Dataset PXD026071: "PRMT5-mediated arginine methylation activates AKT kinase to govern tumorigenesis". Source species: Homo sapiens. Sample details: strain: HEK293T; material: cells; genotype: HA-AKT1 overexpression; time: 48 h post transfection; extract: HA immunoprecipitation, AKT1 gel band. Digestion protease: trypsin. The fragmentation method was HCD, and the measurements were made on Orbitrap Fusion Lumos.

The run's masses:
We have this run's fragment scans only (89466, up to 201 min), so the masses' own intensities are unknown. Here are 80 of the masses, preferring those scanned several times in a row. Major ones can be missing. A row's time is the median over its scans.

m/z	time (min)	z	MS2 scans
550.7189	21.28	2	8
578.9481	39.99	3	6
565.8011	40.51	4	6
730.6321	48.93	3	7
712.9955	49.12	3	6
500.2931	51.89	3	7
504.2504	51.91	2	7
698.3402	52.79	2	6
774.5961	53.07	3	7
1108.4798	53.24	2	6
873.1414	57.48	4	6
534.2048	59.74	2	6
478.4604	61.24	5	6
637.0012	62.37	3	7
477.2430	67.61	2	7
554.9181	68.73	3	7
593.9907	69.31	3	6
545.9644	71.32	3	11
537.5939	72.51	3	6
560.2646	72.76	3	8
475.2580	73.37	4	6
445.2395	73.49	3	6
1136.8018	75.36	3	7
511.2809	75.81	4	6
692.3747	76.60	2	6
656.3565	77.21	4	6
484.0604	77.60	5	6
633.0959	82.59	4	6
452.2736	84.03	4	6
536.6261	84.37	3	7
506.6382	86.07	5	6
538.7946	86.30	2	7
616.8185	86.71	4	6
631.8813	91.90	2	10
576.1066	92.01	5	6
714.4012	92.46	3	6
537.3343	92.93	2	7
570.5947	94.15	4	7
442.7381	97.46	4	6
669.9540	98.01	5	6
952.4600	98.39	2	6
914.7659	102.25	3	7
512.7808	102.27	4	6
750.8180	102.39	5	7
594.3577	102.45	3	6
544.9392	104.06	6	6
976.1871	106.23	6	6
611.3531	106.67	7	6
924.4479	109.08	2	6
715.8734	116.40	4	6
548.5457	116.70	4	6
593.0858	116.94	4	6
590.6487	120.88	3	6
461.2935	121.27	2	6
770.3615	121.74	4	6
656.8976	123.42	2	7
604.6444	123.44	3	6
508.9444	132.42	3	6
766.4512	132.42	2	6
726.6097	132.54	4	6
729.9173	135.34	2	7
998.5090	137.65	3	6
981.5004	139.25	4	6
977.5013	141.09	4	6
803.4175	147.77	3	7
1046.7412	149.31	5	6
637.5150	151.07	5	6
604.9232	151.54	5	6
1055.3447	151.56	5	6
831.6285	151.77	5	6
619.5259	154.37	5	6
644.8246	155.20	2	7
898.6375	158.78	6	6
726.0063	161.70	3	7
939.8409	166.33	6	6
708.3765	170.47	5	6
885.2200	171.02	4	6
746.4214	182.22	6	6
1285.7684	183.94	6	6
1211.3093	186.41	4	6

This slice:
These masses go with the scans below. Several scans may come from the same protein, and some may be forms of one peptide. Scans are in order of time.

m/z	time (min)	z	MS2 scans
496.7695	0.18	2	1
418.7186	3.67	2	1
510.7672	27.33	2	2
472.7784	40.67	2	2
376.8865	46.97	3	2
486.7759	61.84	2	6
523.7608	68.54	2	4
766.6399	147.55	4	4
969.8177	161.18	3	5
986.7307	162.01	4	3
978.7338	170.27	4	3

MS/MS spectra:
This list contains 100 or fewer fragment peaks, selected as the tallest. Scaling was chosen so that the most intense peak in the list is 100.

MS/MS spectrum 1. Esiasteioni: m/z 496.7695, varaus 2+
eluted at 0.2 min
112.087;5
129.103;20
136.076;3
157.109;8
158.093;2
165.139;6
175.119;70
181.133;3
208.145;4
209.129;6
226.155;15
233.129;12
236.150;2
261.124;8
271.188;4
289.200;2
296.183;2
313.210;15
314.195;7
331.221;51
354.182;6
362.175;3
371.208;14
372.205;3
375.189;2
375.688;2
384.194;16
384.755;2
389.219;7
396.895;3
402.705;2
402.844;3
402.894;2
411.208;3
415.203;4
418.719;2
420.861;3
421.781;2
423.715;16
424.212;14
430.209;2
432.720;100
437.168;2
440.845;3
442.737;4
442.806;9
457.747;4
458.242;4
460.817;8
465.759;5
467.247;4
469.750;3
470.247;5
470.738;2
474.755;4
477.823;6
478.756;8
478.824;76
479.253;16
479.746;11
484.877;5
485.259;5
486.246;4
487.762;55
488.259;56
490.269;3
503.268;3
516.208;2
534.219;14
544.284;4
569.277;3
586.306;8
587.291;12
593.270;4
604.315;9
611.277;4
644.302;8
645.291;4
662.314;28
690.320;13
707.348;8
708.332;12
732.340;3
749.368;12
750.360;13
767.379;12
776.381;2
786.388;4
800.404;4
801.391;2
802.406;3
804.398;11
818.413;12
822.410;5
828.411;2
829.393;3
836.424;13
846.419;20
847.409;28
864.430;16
What it could be: {"KPYTGDRR": "secure"}
From: GATOR2 complex protein WDR24 (WDR24, Q96S15)
Assigned peaks: 112.09 = imm. R-NH3 | 136.08 = imm. Y | 157.11 = y1-H2O | 158.09 = y1-NH3 | 175.12 = y1 | 208.15 = b2-H2O | 209.13 = b2-NH3 | 226.16 = b2 | 233.13 = int(PY-CO) | 261.12 = int(PY) | 313.21 = y2-H2O | 314.20 = y2-NH3 | 331.22 = y2 | 371.21 = b3-H2O | 375.19 = y6-H2O^2+ | 384.19 = y6^2+ | 389.22 = b3 | 423.72 = y7-H2O^2+ | 424.21 = y7-NH3^2+ | 432.72 = y7^2+ | 437.17 = int(YTGD) | 485.26 = y4-H2O | 486.25 = y4-NH3 | 487.76 = parent-H2O^2+ | 488.26 = parent-NH3^2+ | 490.27 = b4 | 503.27 = y4 | 534.22 = int(PYTGD) | 586.31 = y5-H2O | 587.29 = y5-NH3 | 604.32 = y5 | 644.30 = b6-H2O | 645.29 = b6-NH3 | 662.31 = b6 | 690.32 = int(PYTGDR) | 749.37 = y6-H2O | 750.36 = y6-NH3 | 767.38 = y6 | 800.40 = b7-H2O | 801.39 = b7-NH3 | 818.41 = b7 | 846.42 = y7-H2O | 847.41 = y7-NH3 | 864.43 = y7

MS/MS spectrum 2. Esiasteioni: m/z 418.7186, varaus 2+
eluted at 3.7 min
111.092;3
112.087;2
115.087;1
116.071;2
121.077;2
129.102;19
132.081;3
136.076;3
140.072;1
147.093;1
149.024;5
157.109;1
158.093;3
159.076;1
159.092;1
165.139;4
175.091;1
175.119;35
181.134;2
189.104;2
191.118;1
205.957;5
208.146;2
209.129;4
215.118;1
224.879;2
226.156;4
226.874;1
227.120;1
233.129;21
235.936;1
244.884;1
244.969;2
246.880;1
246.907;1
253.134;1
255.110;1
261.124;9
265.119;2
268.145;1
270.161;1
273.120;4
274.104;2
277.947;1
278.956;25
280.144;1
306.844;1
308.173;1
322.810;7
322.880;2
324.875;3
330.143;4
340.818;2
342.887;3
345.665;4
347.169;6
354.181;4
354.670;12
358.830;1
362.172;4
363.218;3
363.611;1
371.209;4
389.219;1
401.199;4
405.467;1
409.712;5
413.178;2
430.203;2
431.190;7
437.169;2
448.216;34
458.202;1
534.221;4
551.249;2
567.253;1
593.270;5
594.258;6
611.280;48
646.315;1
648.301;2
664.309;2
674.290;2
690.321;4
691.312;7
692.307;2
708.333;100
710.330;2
Compared with scan 1, the neutral mass is about 156.10 Da lighter. The peaks in common include that scan's b2, b3 and y1. Shifted by that mass, divided by the ion's charge: scan 1's y4 to 347.17 (y3 here), y5 to 448.22 (y4 here), y6 to 611.28 (y5 here), y7 to 708.33 (y6 here), y7^2+ to 354.67 (y6^2+ here).
What it could be: {"KPYTGDR": "probable"}
From: GATOR2 complex protein WDR24 (WDR24, Q96S15)
Assigned peaks: 112.09 = imm. R-NH3 | 136.08 = imm. Y | 157.11 = y1-H2O | 158.09 = y1-NH3 | 159.08 = int(TG) | 175.12 = y1 | 208.15 = b2-H2O | 209.13 = b2-NH3 | 226.16 = b2 | 233.13 = int(PY-CO) | 261.12 = int(PY) | 265.12 = int(YT) | 273.12 = y2-NH3 | 274.10 = int(TGD) | 330.14 = y3-NH3 | 345.67 = y6-H2O^2+ | 347.17 = y3 | 354.67 = y6^2+ | 362.17 = int(PYT) | 371.21 = b3-H2O | 389.22 = b3 | 409.71 = parent-H2O^2+ | 430.20 = y4-H2O | 431.19 = y4-NH3 | 437.17 = int(YTGD) | 448.22 = y4 | 534.22 = int(PYTGD) | 593.27 = y5-H2O | 594.26 = y5-NH3 | 611.28 = y5 | 690.32 = y6-H2O | 691.31 = y6-NH3 | 708.33 = y6

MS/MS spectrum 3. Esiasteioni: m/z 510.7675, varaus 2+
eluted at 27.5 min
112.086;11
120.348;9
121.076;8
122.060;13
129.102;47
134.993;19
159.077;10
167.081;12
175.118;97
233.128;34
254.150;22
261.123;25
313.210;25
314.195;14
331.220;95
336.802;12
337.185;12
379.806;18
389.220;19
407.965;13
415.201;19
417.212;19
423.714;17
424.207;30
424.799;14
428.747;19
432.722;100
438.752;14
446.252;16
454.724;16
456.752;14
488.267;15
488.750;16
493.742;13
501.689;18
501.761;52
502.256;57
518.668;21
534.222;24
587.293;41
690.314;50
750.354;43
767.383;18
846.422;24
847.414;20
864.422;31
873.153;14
Compared with scan 1, this peptide measures about 28.00 Da heavier. Recurring here: scan 1's y1, y2, y6, y7 and y7^2+. Shifted by that mass: that scan's b2 to 254.15, b3 to 417.21, b6 to 690.31, b7 to 846.42.
What it could be: {"K(+27.99)PYTGDRR": "favoured", "(+27.99)-KPYTGDRR": "outside chance"}
Same sequence; the site is what is uncertain.
From: GATOR2 complex protein WDR24 (WDR24, Q96S15)
Assigned peaks (first sequence): 112.09 = imm. R-NH3 | 129.10 = a1 | 159.08 = int(TG) | 175.12 = y1 | 233.13 = int(PY-CO) | 254.15 = b2 | 261.12 = int(PY) | 313.21 = y2-H2O | 314.20 = y2-NH3 | 331.22 = y2 | 389.22 = a3 | 415.20 = b7-NH3^2+ | 417.21 = b3 | 423.71 = b7^2+ | 424.21 = y7-NH3^2+ | 432.72 = y7^2+ | 446.25 = y3 | 501.76 = parent-H2O^2+ | 502.26 = parent-NH3^2+ | 534.22 = int(PYTGD) | 587.29 = y5-NH3 | 690.31 = b6 | 750.35 = y6-NH3 | 767.38 = y6 | 846.42 = b7 | 847.41 = y7-NH3 | 864.42 = y7

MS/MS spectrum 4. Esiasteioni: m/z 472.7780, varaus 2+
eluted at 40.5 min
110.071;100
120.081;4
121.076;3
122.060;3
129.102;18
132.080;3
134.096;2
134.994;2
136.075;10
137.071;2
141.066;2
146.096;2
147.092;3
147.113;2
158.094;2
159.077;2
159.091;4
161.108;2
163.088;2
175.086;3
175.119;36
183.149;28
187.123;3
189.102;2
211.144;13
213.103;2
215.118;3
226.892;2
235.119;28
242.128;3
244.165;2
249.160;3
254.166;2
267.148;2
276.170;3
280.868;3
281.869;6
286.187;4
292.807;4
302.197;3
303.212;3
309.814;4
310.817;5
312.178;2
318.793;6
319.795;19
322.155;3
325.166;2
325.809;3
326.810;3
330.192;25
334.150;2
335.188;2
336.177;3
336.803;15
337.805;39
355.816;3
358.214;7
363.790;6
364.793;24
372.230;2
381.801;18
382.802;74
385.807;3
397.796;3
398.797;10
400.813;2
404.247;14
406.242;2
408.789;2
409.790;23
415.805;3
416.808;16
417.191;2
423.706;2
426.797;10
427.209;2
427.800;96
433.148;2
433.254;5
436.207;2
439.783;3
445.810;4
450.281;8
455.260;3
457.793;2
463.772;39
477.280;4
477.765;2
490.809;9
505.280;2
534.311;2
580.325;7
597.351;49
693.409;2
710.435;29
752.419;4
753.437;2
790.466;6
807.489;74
What it could be: {"HPIFFKR": "secure"}
From: GATOR2 complex protein WDR24 (WDR24, Q96S15)
Assigned peaks: 110.07 = imm. H | 120.08 = imm. F | 158.09 = y1-NH3 | 175.12 = y1 | 183.15 = int(PI-CO) | 211.14 = int(PI) | 235.12 = b2 | 276.17 = int(FK) | 286.19 = y2-NH3 | 303.21 = y2 | 330.19 = b3-H2O | 358.21 = int(PIF) | 404.25 = y6^2+ | 433.25 = y3-NH3 | 450.28 = y3 | 463.77 = parent-H2O^2+ | 505.28 = int(PIFF) | 580.33 = y4-NH3 | 597.35 = y4 | 693.41 = y5-NH3 | 710.44 = y5 | 752.42 = b6-H2O | 790.47 = y6-NH3 | 807.49 = y6

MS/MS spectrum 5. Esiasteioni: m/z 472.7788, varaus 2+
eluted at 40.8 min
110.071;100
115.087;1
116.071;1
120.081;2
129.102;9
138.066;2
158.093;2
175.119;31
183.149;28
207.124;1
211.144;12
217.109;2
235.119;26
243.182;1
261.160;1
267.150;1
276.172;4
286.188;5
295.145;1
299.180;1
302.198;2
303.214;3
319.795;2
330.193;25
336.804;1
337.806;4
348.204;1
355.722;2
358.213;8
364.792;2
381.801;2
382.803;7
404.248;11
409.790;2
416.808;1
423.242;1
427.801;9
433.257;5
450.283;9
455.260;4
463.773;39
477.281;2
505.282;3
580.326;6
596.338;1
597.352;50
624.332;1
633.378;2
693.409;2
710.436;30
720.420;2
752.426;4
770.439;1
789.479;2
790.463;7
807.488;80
Same precursor as scan 4 and at about the same time. The peaks in common include that scan's b2, y1, y2, y3, y4, y5, y6 and y6^2+.
What it could be: {"HPIFFKR": "secure"}
From: GATOR2 complex protein WDR24 (WDR24, Q96S15)
Assigned peaks: 110.07 = imm. H | 120.08 = imm. F | 158.09 = y1-NH3 | 175.12 = y1 | 183.15 = int(PI-CO) | 207.12 = a2 | 211.14 = int(PI) | 217.11 = b2-H2O | 235.12 = b2 | 261.16 = int(IF) | 267.15 = int(FF-CO) | 276.17 = int(FK) | 286.19 = y2-NH3 | 295.15 = int(FF) | 299.18 = y4^2+ | 303.21 = y2 | 330.19 = b3-H2O | 348.20 = b3 | 355.72 = y5^2+ | 358.21 = int(PIF) | 404.25 = y6^2+ | 423.24 = int(FFK) | 433.26 = y3-NH3 | 450.28 = y3 | 463.77 = parent-H2O^2+ | 505.28 = int(PIFF) | 580.33 = y4-NH3 | 597.35 = y4 | 624.33 = b5-H2O | 633.38 = int(PIFFK) | 693.41 = y5-NH3 | 710.44 = y5 | 752.43 = b6-H2O | 770.44 = b6 | 790.46 = y6-NH3 | 807.49 = y6

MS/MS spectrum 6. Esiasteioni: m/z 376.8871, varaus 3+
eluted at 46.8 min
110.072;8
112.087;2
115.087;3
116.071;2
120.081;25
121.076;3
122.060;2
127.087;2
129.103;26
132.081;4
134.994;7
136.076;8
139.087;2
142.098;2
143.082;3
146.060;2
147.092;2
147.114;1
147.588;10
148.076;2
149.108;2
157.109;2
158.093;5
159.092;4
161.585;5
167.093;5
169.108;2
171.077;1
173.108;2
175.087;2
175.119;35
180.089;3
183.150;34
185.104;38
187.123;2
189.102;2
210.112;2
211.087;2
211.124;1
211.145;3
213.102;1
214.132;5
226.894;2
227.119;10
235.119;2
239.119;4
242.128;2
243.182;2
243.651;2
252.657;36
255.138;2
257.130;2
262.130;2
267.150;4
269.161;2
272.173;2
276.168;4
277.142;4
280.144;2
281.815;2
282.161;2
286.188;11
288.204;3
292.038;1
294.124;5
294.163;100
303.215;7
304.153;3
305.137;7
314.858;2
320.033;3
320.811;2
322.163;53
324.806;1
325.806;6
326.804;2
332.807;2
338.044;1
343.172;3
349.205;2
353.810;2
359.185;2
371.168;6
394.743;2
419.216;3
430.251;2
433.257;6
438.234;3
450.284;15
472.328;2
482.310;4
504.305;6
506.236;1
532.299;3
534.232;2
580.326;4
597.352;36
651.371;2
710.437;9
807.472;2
Against scan 5, the neutral mass is about 184.10 Da heavier. The peaks in common include scan 5's y1, y2, y3, y4 and y5. Shifted by that mass: that scan's b2 to 419.22 (b3 here), b3 to 532.30 (b4 here).
What it could be: {"(+27.99)-RHPIFFKR": "favoured"}
From: GATOR2 complex protein WDR24 (WDR24, Q96S15), if the peptide is right
Assigned peaks: 110.07 = imm. H | 112.09 = imm. R-NH3 | 120.08 = imm. F | 157.11 = a1 | 158.09 = y1-NH3 | 161.59 = b2^2+ | 175.12 = y1 | 183.15 = int(PI-CO) | 185.10 = b1 | 210.11 = b3^2+ | 211.15 = int(PI) | 235.12 = int(HP) | 286.19 = y2-NH3 | 303.22 = y2 | 304.15 = b2-H2O | 305.14 = b2-NH3 | 322.16 = b2 | 419.22 = b3 | 433.26 = y3-NH3 | 450.28 = y3 | 504.31 = a4 | 532.30 = b4 | 580.33 = y4-NH3 | 597.35 = y4 | 710.44 = y5

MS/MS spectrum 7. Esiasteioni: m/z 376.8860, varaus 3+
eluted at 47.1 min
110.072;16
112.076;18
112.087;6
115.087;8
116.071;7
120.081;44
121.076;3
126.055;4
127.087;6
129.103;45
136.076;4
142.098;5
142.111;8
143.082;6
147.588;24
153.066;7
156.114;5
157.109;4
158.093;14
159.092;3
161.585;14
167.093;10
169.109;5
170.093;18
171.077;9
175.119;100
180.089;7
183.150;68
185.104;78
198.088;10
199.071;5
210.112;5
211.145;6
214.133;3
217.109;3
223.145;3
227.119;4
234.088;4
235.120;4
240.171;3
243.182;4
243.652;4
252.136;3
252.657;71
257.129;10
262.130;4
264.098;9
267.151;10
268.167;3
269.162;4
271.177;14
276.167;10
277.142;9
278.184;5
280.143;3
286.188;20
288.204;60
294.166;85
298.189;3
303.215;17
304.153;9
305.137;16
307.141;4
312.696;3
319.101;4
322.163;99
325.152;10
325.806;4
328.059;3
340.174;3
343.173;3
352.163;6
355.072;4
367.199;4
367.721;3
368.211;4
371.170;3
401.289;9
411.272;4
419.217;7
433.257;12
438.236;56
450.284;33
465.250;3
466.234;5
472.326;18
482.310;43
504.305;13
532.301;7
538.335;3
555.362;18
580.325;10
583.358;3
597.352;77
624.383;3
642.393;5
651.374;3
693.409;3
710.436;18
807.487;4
Compared with scan 5, the neutral mass is about 184.09 Da heavier. Recurring here: scan 5's y1, y2, y3, y4, y5 and y6. Shifted by that mass: scan 5's b2 to 419.22 (b3 here), b3 to 532.30 (b4 here).
What it could be: {"(+27.99)-RHPIFFKR": "favoured"}
From: GATOR2 complex protein WDR24 (WDR24, Q96S15), if the peptide is right
Assigned peaks: 110.07 = imm. H | 112.09 = imm. R-NH3 | 120.08 = imm. F | 157.11 = a1 | 158.09 = y1-NH3 | 161.59 = b2^2+ | 175.12 = y1 | 183.15 = int(PI-CO) | 185.10 = b1 | 210.11 = b3^2+ | 211.15 = int(PI) | 235.12 = int(HP) | 286.19 = y2-NH3 | 294.17 = a2 | 303.22 = y2 | 304.15 = b2-H2O | 305.14 = b2-NH3 | 322.16 = b2 | 419.22 = b3 | 433.26 = y3-NH3 | 450.28 = y3 | 504.31 = a4 | 532.30 = b4 | 580.33 = y4-NH3 | 597.35 = y4 | 693.41 = y5-NH3 | 710.44 = y5 | 807.49 = y6

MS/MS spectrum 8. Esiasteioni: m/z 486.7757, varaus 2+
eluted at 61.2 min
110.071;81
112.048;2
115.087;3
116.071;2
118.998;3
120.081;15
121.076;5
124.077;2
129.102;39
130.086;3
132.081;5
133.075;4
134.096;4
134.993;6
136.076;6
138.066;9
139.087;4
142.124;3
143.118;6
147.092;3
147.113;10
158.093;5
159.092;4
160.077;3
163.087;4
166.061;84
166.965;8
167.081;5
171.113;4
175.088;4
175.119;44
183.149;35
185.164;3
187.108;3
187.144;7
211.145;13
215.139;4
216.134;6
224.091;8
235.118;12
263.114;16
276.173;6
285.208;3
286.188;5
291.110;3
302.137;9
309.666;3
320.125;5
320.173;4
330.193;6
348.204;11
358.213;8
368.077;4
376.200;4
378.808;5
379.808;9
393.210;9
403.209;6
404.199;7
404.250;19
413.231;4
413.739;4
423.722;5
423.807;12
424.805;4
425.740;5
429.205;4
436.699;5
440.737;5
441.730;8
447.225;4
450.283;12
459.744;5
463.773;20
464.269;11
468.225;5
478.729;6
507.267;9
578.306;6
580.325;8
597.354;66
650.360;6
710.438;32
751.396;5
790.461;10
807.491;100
Compared with scan 5, the neutral mass is about 27.99 Da heavier. Shared peaks include scan 5's y1, y3, y4, y5, y6 and y6^2+. Moved by the same mass: that scan's b2 to 263.11, b3 to 376.20.
What it could be: {"(+27.99)-HPIFFKR": "probable"}
From: GATOR2 complex protein WDR24 (WDR24, Q96S15)
Assigned peaks: 110.07 = imm. H | 120.08 = imm. F | 138.07 = a1 | 158.09 = y1-NH3 | 166.06 = b1 | 175.12 = y1 | 183.15 = int(PI-CO) | 211.15 = int(PI) | 235.12 = a2 | 263.11 = b2 | 276.17 = int(FK) | 286.19 = y2-NH3 | 348.20 = a3 | 358.21 = int(PIF) | 376.20 = b3 | 404.25 = y6^2+ | 450.28 = y3 | 580.33 = y4-NH3 | 597.35 = y4 | 710.44 = y5 | 790.46 = y6-NH3 | 807.49 = y6

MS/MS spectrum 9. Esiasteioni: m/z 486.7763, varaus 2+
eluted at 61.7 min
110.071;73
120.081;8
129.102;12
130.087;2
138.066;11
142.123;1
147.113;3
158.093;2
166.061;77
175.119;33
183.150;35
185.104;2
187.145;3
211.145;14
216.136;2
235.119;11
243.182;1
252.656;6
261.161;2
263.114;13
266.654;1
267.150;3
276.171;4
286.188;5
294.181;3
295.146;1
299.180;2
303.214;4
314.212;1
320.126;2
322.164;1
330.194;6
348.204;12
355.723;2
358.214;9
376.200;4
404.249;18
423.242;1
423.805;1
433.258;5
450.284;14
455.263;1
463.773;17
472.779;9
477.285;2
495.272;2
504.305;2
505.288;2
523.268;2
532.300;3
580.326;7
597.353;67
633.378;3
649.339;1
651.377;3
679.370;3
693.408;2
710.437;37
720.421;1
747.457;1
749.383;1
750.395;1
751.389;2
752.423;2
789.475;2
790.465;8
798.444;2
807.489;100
The same precursor as scan 8. The peaks in common include scan 8's b2, b3, y1, y3, y4, y5, y6 and y6^2+.
What it could be: {"(+27.99)-HPIFFKR": "probable"}
From: GATOR2 complex protein WDR24 (WDR24, Q96S15)
Assigned peaks: 110.07 = imm. H | 120.08 = imm. F | 138.07 = a1 | 158.09 = y1-NH3 | 166.06 = b1 | 175.12 = y1 | 183.15 = int(PI-CO) | 211.15 = int(PI) | 235.12 = a2 | 261.16 = int(IF) | 263.11 = b2 | 267.15 = int(FF-CO) | 276.17 = int(FK) | 286.19 = y2-NH3 | 295.15 = int(FF) | 299.18 = y4^2+ | 303.21 = y2 | 348.20 = a3 | 355.72 = y5^2+ | 358.21 = int(PIF) | 376.20 = b3 | 404.25 = y6^2+ | 423.24 = int(FFK) | 433.26 = y3-NH3 | 450.28 = y3 | 495.27 = a4 | 523.27 = b4 | 580.33 = y4-NH3 | 597.35 = y4 | 633.38 = int(PIFFK) | 693.41 = y5-NH3 | 710.44 = y5 | 790.47 = y6-NH3 | 807.49 = y6

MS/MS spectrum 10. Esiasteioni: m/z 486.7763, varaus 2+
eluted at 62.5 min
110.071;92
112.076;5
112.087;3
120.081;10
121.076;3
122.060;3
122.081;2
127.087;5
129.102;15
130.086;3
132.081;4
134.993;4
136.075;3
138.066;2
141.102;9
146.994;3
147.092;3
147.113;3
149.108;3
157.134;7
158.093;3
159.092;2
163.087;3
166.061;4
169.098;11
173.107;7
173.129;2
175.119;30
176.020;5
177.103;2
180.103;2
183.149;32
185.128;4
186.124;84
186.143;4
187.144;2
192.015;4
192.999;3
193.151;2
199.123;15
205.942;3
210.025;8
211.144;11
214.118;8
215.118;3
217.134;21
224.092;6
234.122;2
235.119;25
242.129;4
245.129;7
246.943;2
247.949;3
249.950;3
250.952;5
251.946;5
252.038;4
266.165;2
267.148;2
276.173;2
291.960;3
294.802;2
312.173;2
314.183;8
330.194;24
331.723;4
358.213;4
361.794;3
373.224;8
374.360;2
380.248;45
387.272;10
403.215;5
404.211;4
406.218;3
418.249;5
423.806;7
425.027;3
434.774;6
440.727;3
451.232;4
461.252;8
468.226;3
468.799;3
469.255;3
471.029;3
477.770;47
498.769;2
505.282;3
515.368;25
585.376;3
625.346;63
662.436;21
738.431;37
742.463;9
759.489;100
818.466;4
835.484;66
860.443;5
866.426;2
Compared with scan 5, the neutral mass is about 28.00 Da heavier. The peaks in common include that scan's b2 and y1. Shifted by that mass, divided by the ion's charge: that scan's y4 to 625.35, y5 to 738.43, y6 to 835.48, y6^2+ to 418.25.
What it could be: {"HPIFFK(+27.99)R": "probable"}
From: GATOR2 complex protein WDR24 (WDR24, Q96S15)
Assigned peaks: 110.07 = imm. H | 112.09 = imm. R-NH3 | 120.08 = imm. F | 158.09 = y1-NH3 | 175.12 = y1 | 235.12 = b2 | 314.18 = y2-NH3 | 330.19 = b3-H2O | 358.21 = int(PIF) | 418.25 = y6^2+ | 451.23 = int(FFK(+27.99)) | 461.25 = y3-NH3 | 477.77 = parent-H2O^2+ | 505.28 = int(PIFF) | 625.35 = y4 | 738.43 = y5 | 835.48 = y6

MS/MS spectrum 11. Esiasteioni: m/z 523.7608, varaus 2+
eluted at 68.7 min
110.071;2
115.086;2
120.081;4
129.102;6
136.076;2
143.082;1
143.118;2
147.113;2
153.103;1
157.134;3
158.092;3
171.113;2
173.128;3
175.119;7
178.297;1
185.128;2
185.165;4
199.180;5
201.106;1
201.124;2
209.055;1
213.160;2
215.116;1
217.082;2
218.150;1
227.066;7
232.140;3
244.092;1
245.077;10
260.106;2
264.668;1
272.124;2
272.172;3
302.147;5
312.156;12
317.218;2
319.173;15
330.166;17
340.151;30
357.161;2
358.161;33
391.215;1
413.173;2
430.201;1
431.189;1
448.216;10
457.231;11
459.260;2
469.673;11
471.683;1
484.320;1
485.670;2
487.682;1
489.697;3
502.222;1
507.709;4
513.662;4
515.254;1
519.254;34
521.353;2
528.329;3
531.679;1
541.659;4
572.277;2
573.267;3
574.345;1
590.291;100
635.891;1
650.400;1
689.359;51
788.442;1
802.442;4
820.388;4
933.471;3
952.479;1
What it could be: {"(+27.99)-ESLVAAESGR": "favoured", "ES(+27.99)LVAAESGR": "outside chance"}
Same sequence; the site is what is uncertain.
From: GATOR2 complex protein WDR24 (WDR24, Q96S15)
Assigned peaks (first sequence): 115.09 = int(AA-CO) | 143.08 = int(AA) | 143.12 = int(VA-CO) | 158.09 = y1-NH3 | 171.11 = int(VA) | 173.13 = int(SL-CO) | 175.12 = y1 | 185.17 = int(LV-CO) | 201.12 = int(SL) | 213.16 = int(LV) | 215.12 = y2-NH3 | 217.08 = a2 | 227.07 = b2-H2O | 232.14 = y2 | 245.08 = b2 | 272.12 = int(AAE) | 302.15 = y3-NH3 | 319.17 = y3 | 330.17 = a3 | 340.15 = b3-H2O | 358.16 = b3 | 430.20 = y4-H2O | 431.19 = y4-NH3 | 448.22 = y4 | 457.23 = b4 | 502.22 = y5-NH3 | 519.25 = y5 | 572.28 = y6-H2O | 573.27 = y6-NH3 | 590.29 = y6 | 689.36 = y7 | 802.44 = y8

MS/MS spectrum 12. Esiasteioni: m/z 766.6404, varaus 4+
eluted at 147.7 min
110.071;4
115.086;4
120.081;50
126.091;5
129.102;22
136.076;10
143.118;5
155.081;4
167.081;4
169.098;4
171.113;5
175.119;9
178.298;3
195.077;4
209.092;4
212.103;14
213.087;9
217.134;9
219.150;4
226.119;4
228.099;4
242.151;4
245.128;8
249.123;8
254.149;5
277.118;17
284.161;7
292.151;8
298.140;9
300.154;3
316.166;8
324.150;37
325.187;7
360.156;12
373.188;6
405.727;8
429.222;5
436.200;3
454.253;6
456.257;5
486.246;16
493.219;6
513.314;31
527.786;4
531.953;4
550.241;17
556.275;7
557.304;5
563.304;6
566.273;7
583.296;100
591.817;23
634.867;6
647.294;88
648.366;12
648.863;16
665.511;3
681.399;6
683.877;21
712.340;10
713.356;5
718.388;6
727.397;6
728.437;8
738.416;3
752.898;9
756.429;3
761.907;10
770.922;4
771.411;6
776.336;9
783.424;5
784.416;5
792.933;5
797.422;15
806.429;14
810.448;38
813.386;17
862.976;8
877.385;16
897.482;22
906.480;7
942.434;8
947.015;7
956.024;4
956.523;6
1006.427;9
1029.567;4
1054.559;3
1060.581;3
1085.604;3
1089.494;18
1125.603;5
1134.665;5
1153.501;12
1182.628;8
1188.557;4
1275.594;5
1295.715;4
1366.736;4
What it could be: {"RKLDPAEPFAGLASSALSVFETEPGGGGM(+15.99)R": "secure"}
From: GATOR2 complex protein WDR24 (WDR24, Q96S15)
Assigned peaks: 120.08 = imm. F | 143.12 = int(GL-CO) | 155.08 = int(PG) | 169.10 = int(PA) | 171.11 = int(GL) | 175.12 = y1 | 212.10 = int(PGG) | 213.09 = int(DP) | 217.13 = int(PF-CO) | 242.15 = int(AGL) | 245.13 = int(PF) | 249.12 = int(FE-CO) | 277.12 = int(FE) | 292.15 = y7-CH4SO^2+ | 298.14 = int(PAE) | 316.17 = int(PFA) | 324.15 = y7^2+ | 373.19 = int(PFAG) | 405.73 = b7^2+ | 429.22 = y5-CH4SO | 436.20 = y4 | 454.25 = b8^2+ | 456.26 = b13^3+ | 486.25 = y6-CH4SO | 493.22 = y5 | 513.31 = b4 | 527.79 = b9^2+ | 550.24 = y6 | 563.30 = b10^2+ | 583.30 = b11-NH3^2+ | 591.82 = b11^2+ | 647.29 = y7 | 648.37 = b12^2+ | 648.86 = b12^2+ M+1 | 681.40 = b6 | 683.88 = b13^2+ | 712.34 = y8-CH4SO | 718.39 = b14-H2O^2+ | 727.40 = b14^2+ | 761.91 = b15-H2O^2+ | 770.92 = b15^2+ | 776.34 = y8 | 797.42 = b16-H2O^2+ | 806.43 = b16^2+ | 810.45 = b7 | 813.39 = y9-CH4SO | 862.98 = b17^2+ | 877.39 = y9 | 897.48 = b18-H2O^2+ | 906.48 = b18^2+ | 942.43 = y10-CH4SO | 947.02 = b19-H2O^2+ | 956.02 = b19^2+ | 956.52 = b19^2+ M+1 | 1006.43 = y10 | 1029.57 = b20^2+ | 1054.56 = b9 | 1089.49 = y11-CH4SO | 1125.60 = b10 | 1153.50 = y11 | 1182.63 = b11 | 1188.56 = y12-CH4SO | 1275.59 = y13-CH4SO | 1295.72 = b12 | 1366.74 = b13

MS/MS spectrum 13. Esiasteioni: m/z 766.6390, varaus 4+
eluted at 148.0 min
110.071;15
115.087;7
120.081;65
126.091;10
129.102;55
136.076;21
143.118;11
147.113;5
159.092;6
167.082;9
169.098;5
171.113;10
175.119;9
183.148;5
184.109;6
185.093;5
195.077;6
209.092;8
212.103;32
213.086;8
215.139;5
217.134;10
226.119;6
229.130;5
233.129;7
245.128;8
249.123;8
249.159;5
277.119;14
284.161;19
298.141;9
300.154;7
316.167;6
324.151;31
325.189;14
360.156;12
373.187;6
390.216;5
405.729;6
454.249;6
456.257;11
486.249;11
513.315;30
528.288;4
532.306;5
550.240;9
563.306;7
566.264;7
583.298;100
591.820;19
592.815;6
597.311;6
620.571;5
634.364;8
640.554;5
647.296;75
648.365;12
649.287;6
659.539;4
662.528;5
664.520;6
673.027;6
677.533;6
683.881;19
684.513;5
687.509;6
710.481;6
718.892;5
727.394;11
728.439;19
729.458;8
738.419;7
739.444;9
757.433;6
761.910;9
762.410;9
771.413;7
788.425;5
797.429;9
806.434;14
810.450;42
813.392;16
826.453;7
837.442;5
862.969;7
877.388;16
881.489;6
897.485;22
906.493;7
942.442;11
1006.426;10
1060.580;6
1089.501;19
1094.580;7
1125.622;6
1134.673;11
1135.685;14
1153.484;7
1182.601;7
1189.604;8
The same precursor as scan 12 and at about the same time. Shared peaks include scan 12's b18^2+, y1, y6, y7, y7^2+, y9, y10 and y11.
What it could be: {"RKLDPAEPFAGLASSALSVFETEPGGGGM(+15.99)R": "secure"}
From: GATOR2 complex protein WDR24 (WDR24, Q96S15)
Assigned peaks: 120.08 = imm. F | 143.12 = int(GL-CO) | 169.10 = int(PA) | 171.11 = int(GL) | 175.12 = y1 | 185.09 = int(DP-CO) | 212.10 = int(PGG) | 213.09 = int(DP) | 217.13 = int(PF-CO) | 245.13 = int(PF) | 249.12 = int(FE-CO) | 277.12 = int(FE) | 298.14 = int(PAE) | 316.17 = int(PFA) | 324.15 = y7^2+ | 373.19 = int(PFAG) | 405.73 = b7^2+ | 454.25 = b8^2+ | 456.26 = b13^3+ | 513.32 = b4 | 550.24 = y6 | 563.31 = b10^2+ | 583.30 = b11-NH3^2+ | 591.82 = b11^2+ | 647.30 = y7 | 648.37 = b12^2+ | 683.88 = b13^2+ | 718.89 = b14-NH3^2+ | 727.39 = b14^2+ | 761.91 = b15-H2O^2+ | 762.41 = b15-NH3^2+ | 797.43 = b16-H2O^2+ | 806.43 = b16^2+ | 810.45 = b7 | 813.39 = y9-CH4SO | 862.97 = b17^2+ | 877.39 = y9 | 897.49 = b18-H2O^2+ | 906.49 = b18^2+ | 1006.43 = y10 | 1089.50 = y11-CH4SO | 1125.62 = b10 | 1153.48 = y11

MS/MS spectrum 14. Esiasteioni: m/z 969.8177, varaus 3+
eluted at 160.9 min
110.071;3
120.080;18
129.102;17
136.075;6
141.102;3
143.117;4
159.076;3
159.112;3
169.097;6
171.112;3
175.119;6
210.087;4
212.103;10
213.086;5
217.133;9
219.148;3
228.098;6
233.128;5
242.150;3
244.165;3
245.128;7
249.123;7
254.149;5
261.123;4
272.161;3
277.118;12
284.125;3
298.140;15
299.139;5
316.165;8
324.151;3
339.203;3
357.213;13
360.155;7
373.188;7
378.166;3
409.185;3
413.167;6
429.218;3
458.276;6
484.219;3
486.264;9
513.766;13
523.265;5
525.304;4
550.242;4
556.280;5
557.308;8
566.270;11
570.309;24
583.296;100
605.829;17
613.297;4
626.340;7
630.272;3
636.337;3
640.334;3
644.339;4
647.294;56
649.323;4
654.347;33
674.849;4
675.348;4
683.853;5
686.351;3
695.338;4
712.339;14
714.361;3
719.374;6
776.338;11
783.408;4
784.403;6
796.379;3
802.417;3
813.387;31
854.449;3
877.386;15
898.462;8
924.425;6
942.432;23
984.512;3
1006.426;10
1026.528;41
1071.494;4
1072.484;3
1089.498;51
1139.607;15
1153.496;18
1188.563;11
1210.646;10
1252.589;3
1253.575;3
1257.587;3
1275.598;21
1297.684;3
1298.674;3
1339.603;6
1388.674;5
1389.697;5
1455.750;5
Against scan 13, this peptide measures about 156.10 Da lighter. Recurring here: scan 13's y1, y6, y7, y7^2+, y9, y10 and y11. Moved by the same mass, divided by the ion's charge: scan 13's b4 to 357.21 (b3 here), b7 to 654.35 (b6 here), b11^2+ to 513.77 (b10^2+ here), b12^2+ to 570.31 (b11^2+ here), b13^2+ to 605.83 (b12^2+ here).
What it could be: {"KLDPAEPFAGLASSALSVFETEPGGGGM(+15.99)R": "secure"}
From: GATOR2 complex protein WDR24 (WDR24, Q96S15)
Assigned peaks: 120.08 = imm. F | 175.12 = y1 | 210.09 = y4-NH3^2+ | 212.10 = int(PGG) | 242.15 = int(AGL) | 254.15 = b5-H2O^2+ | 272.16 = int(LAS) | 284.13 = int(DPA) | 298.14 = int(PAE) | 316.17 = int(PFA) | 324.15 = y7^2+ | 339.20 = b3-H2O | 357.21 = b3 | 360.16 = int(FET-H2O) | 373.19 = int(PFAG) | 378.17 = int(FET) | 413.17 = int(DPAE) | 429.22 = y5-CH4SO | 513.77 = b10^2+ | 525.30 = b5 | 550.24 = y6 | 557.31 = int(PFAGLA) | 570.31 = b11^2+ | 583.30 = y7-CH4SO | 605.83 = b12^2+ | 613.30 = int(PAEPFA) | 630.27 = y7-NH3 | 636.34 = b6-H2O | 640.33 = b13-H2O^2+ | 647.29 = y7 | 654.35 = b6 | 683.85 = b14-H2O^2+ | 712.34 = y8-CH4SO | 719.37 = b15-H2O^2+ | 776.34 = y8 | 813.39 = y9-CH4SO | 877.39 = y9 | 898.46 = b8 | 942.43 = y10-CH4SO | 1006.43 = y10 | 1026.53 = b10 | 1089.50 = y11-CH4SO | 1139.61 = b11 | 1153.50 = y11 | 1188.56 = y12-CH4SO | 1210.65 = b12 | 1275.60 = y13-CH4SO | 1297.68 = b13 | 1339.60 = y13 | 1388.67 = y14-CH4SO | 1455.75 = b15

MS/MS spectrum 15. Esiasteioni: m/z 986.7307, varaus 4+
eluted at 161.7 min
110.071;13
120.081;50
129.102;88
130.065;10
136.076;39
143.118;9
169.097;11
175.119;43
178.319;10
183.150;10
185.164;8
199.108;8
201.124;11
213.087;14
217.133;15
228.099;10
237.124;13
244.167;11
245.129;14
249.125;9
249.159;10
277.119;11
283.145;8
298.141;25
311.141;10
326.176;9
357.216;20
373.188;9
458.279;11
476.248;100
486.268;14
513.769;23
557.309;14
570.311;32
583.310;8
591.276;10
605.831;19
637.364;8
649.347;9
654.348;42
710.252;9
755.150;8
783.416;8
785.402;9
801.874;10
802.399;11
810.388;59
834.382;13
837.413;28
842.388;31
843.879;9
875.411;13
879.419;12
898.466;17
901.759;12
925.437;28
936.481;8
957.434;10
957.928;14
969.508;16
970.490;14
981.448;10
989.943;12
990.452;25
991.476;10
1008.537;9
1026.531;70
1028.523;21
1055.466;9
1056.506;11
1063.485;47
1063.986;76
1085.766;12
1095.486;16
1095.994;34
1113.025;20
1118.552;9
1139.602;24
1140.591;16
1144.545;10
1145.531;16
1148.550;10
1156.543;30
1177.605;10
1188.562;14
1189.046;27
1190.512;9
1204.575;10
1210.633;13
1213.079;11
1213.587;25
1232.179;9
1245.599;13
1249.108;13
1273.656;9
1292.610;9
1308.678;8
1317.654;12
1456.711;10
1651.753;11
What it could be: {"KLDPAEPFAGLASSALSVFETEPGGGGM(+15.99)RW(+31.99)FVDTAER": "outside chance", "KLDPAEPFAGLASSALSVFETEP(+15.99)GGGGMRW(+31.99)FVDTAER": "outside chance"}
Same sequence; the site is what is uncertain.
From: GATOR2 complex protein WDR24 (WDR24, Q96S15), if the peptide is right
Assigned peaks (first sequence): 120.08 = imm. F | 175.12 = y1 | 298.14 = int(PAE) | 357.22 = b3 | 373.19 = int(PFAG) | 476.25 = y4 | 513.77 = b10^2+ | 557.31 = int(PFAGLA) | 570.31 = b11^2+ | 591.28 = y5 | 605.83 = b12^2+ | 649.35 = b13^2+ | 654.35 = b6 | 810.39 = y15-CH4SO^2+ | 837.41 = y7 | 842.39 = y15^2+ | 898.47 = b8 | 925.44 = y17-CH4SO^2+ | 957.43 = y17^2+ | 957.93 = y17^2+ M+1 | 969.51 = b9 | 1026.53 = b10 | 1063.49 = y19-CH4SO^2+ | 1063.99 = y19-CH4SO^2+ M+1 | 1095.49 = y19^2+ | 1095.99 = y19^2+ M+1 | 1118.55 = b32^3+ | 1139.60 = b11

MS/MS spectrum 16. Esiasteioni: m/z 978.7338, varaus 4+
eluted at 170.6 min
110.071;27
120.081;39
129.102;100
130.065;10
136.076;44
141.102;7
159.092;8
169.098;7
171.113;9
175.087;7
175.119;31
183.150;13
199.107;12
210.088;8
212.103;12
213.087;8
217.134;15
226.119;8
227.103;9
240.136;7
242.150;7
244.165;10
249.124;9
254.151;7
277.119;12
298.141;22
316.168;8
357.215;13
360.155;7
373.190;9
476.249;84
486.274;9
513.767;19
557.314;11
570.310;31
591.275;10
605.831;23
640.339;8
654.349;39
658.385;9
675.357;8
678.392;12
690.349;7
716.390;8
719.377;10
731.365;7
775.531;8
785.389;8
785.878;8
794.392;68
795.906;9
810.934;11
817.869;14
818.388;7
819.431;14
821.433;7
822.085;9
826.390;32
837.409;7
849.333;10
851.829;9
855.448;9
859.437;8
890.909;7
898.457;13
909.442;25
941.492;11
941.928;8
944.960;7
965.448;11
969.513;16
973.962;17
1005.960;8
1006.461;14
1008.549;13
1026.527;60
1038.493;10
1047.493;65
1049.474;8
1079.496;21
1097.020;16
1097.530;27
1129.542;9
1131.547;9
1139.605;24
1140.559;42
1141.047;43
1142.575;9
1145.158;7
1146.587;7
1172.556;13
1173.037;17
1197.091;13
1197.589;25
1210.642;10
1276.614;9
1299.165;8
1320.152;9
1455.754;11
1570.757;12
Against scan 14, this peptide measures about 1004.47 Da heavier. Shared peaks include scan 14's b10, b10^2+, b11, b11^2+, b12, b12^2+, b15 and y1. Moved by the same mass, divided by the ion's charge: that scan's y7^2+ to 826.39 (y15^2+ here).
What it could be: {"KLDPAEPFAGLASSALSVFETEPGGGGM(+15.99)RWFVDTAER": "probable"}
From: GATOR2 complex protein WDR24 (WDR24, Q96S15)
Assigned peaks: 120.08 = imm. F | 159.09 = imm. W | 175.12 = y1 | 212.10 = int(PGG) | 242.15 = int(AGL) | 254.15 = b5-H2O^2+ | 298.14 = int(PAE) | 316.17 = int(PFA) | 357.22 = b3 | 373.19 = int(PFAG) | 476.25 = y4 | 486.27 = int(PFAGL) | 513.77 = b10^2+ | 557.31 = int(PFAGLA) | 570.31 = b11^2+ | 591.28 = y5 | 605.83 = b12^2+ | 640.34 = b13-H2O^2+ | 654.35 = b6 | 690.35 = y6 | 719.38 = b15-H2O^2+ | 794.39 = y15-CH4SO^2+ | 817.87 = y15-NH3^2+ | 819.43 = b17-H2O^2+ | 826.39 = y15^2+ | 837.41 = y7 | 890.91 = y16^2+ | 898.46 = b8 | 969.51 = b9 | 973.96 = y18-CH4SO^2+ | 1005.96 = y18^2+ | 1006.46 = y8-NH3 | 1026.53 = b10 | 1047.49 = y19-CH4SO^2+ | 1079.50 = y19^2+ | 1139.61 = b11 | 1172.56 = y21^2+ | 1210.64 = b12 | 1455.75 = b15

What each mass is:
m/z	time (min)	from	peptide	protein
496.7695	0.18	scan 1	KPYTGDRR	WDR24
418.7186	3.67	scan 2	KPYTGDR	WDR24
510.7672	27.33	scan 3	K(+27.99)PYTGDRR (site uncertain)	WDR24
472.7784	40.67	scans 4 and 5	HPIFFKR	WDR24
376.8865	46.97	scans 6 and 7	(+27.99)-RHPIFFKR (uncertain)	WDR24, if the peptide is right
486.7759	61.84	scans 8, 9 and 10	HPIFFK(+27.99)R	WDR24
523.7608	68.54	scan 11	(+27.99)-ESLVAAESGR (site uncertain)	WDR24
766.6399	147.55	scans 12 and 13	RKLDPAEPFAGLASSALSVFETEPGGGGM(+15.99)R	WDR24
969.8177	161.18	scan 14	KLDPAEPFAGLASSALSVFETEPGGGGM(+15.99)R	WDR24
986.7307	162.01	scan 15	KLDPAEPFAGLASSALSVFETEPGGGGM(+15.99)RW(+31.99)FVDTAER (only a guess)	WDR24, if the peptide is right
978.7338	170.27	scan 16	KLDPAEPFAGLASSALSVFETEPGGGGM(+15.99)RWFVDTAER	WDR24

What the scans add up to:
- Scans 1, 2, 3, 4, 5, 8, 9, 10, 11, 12, 13, 14 and 16: 7 peptides of GATOR2 complex protein WDR24 (WDR24, Q96S15). These scans cover residues 357-418 of its 790 residues. Scans 6, 7 and 15 may belong here too.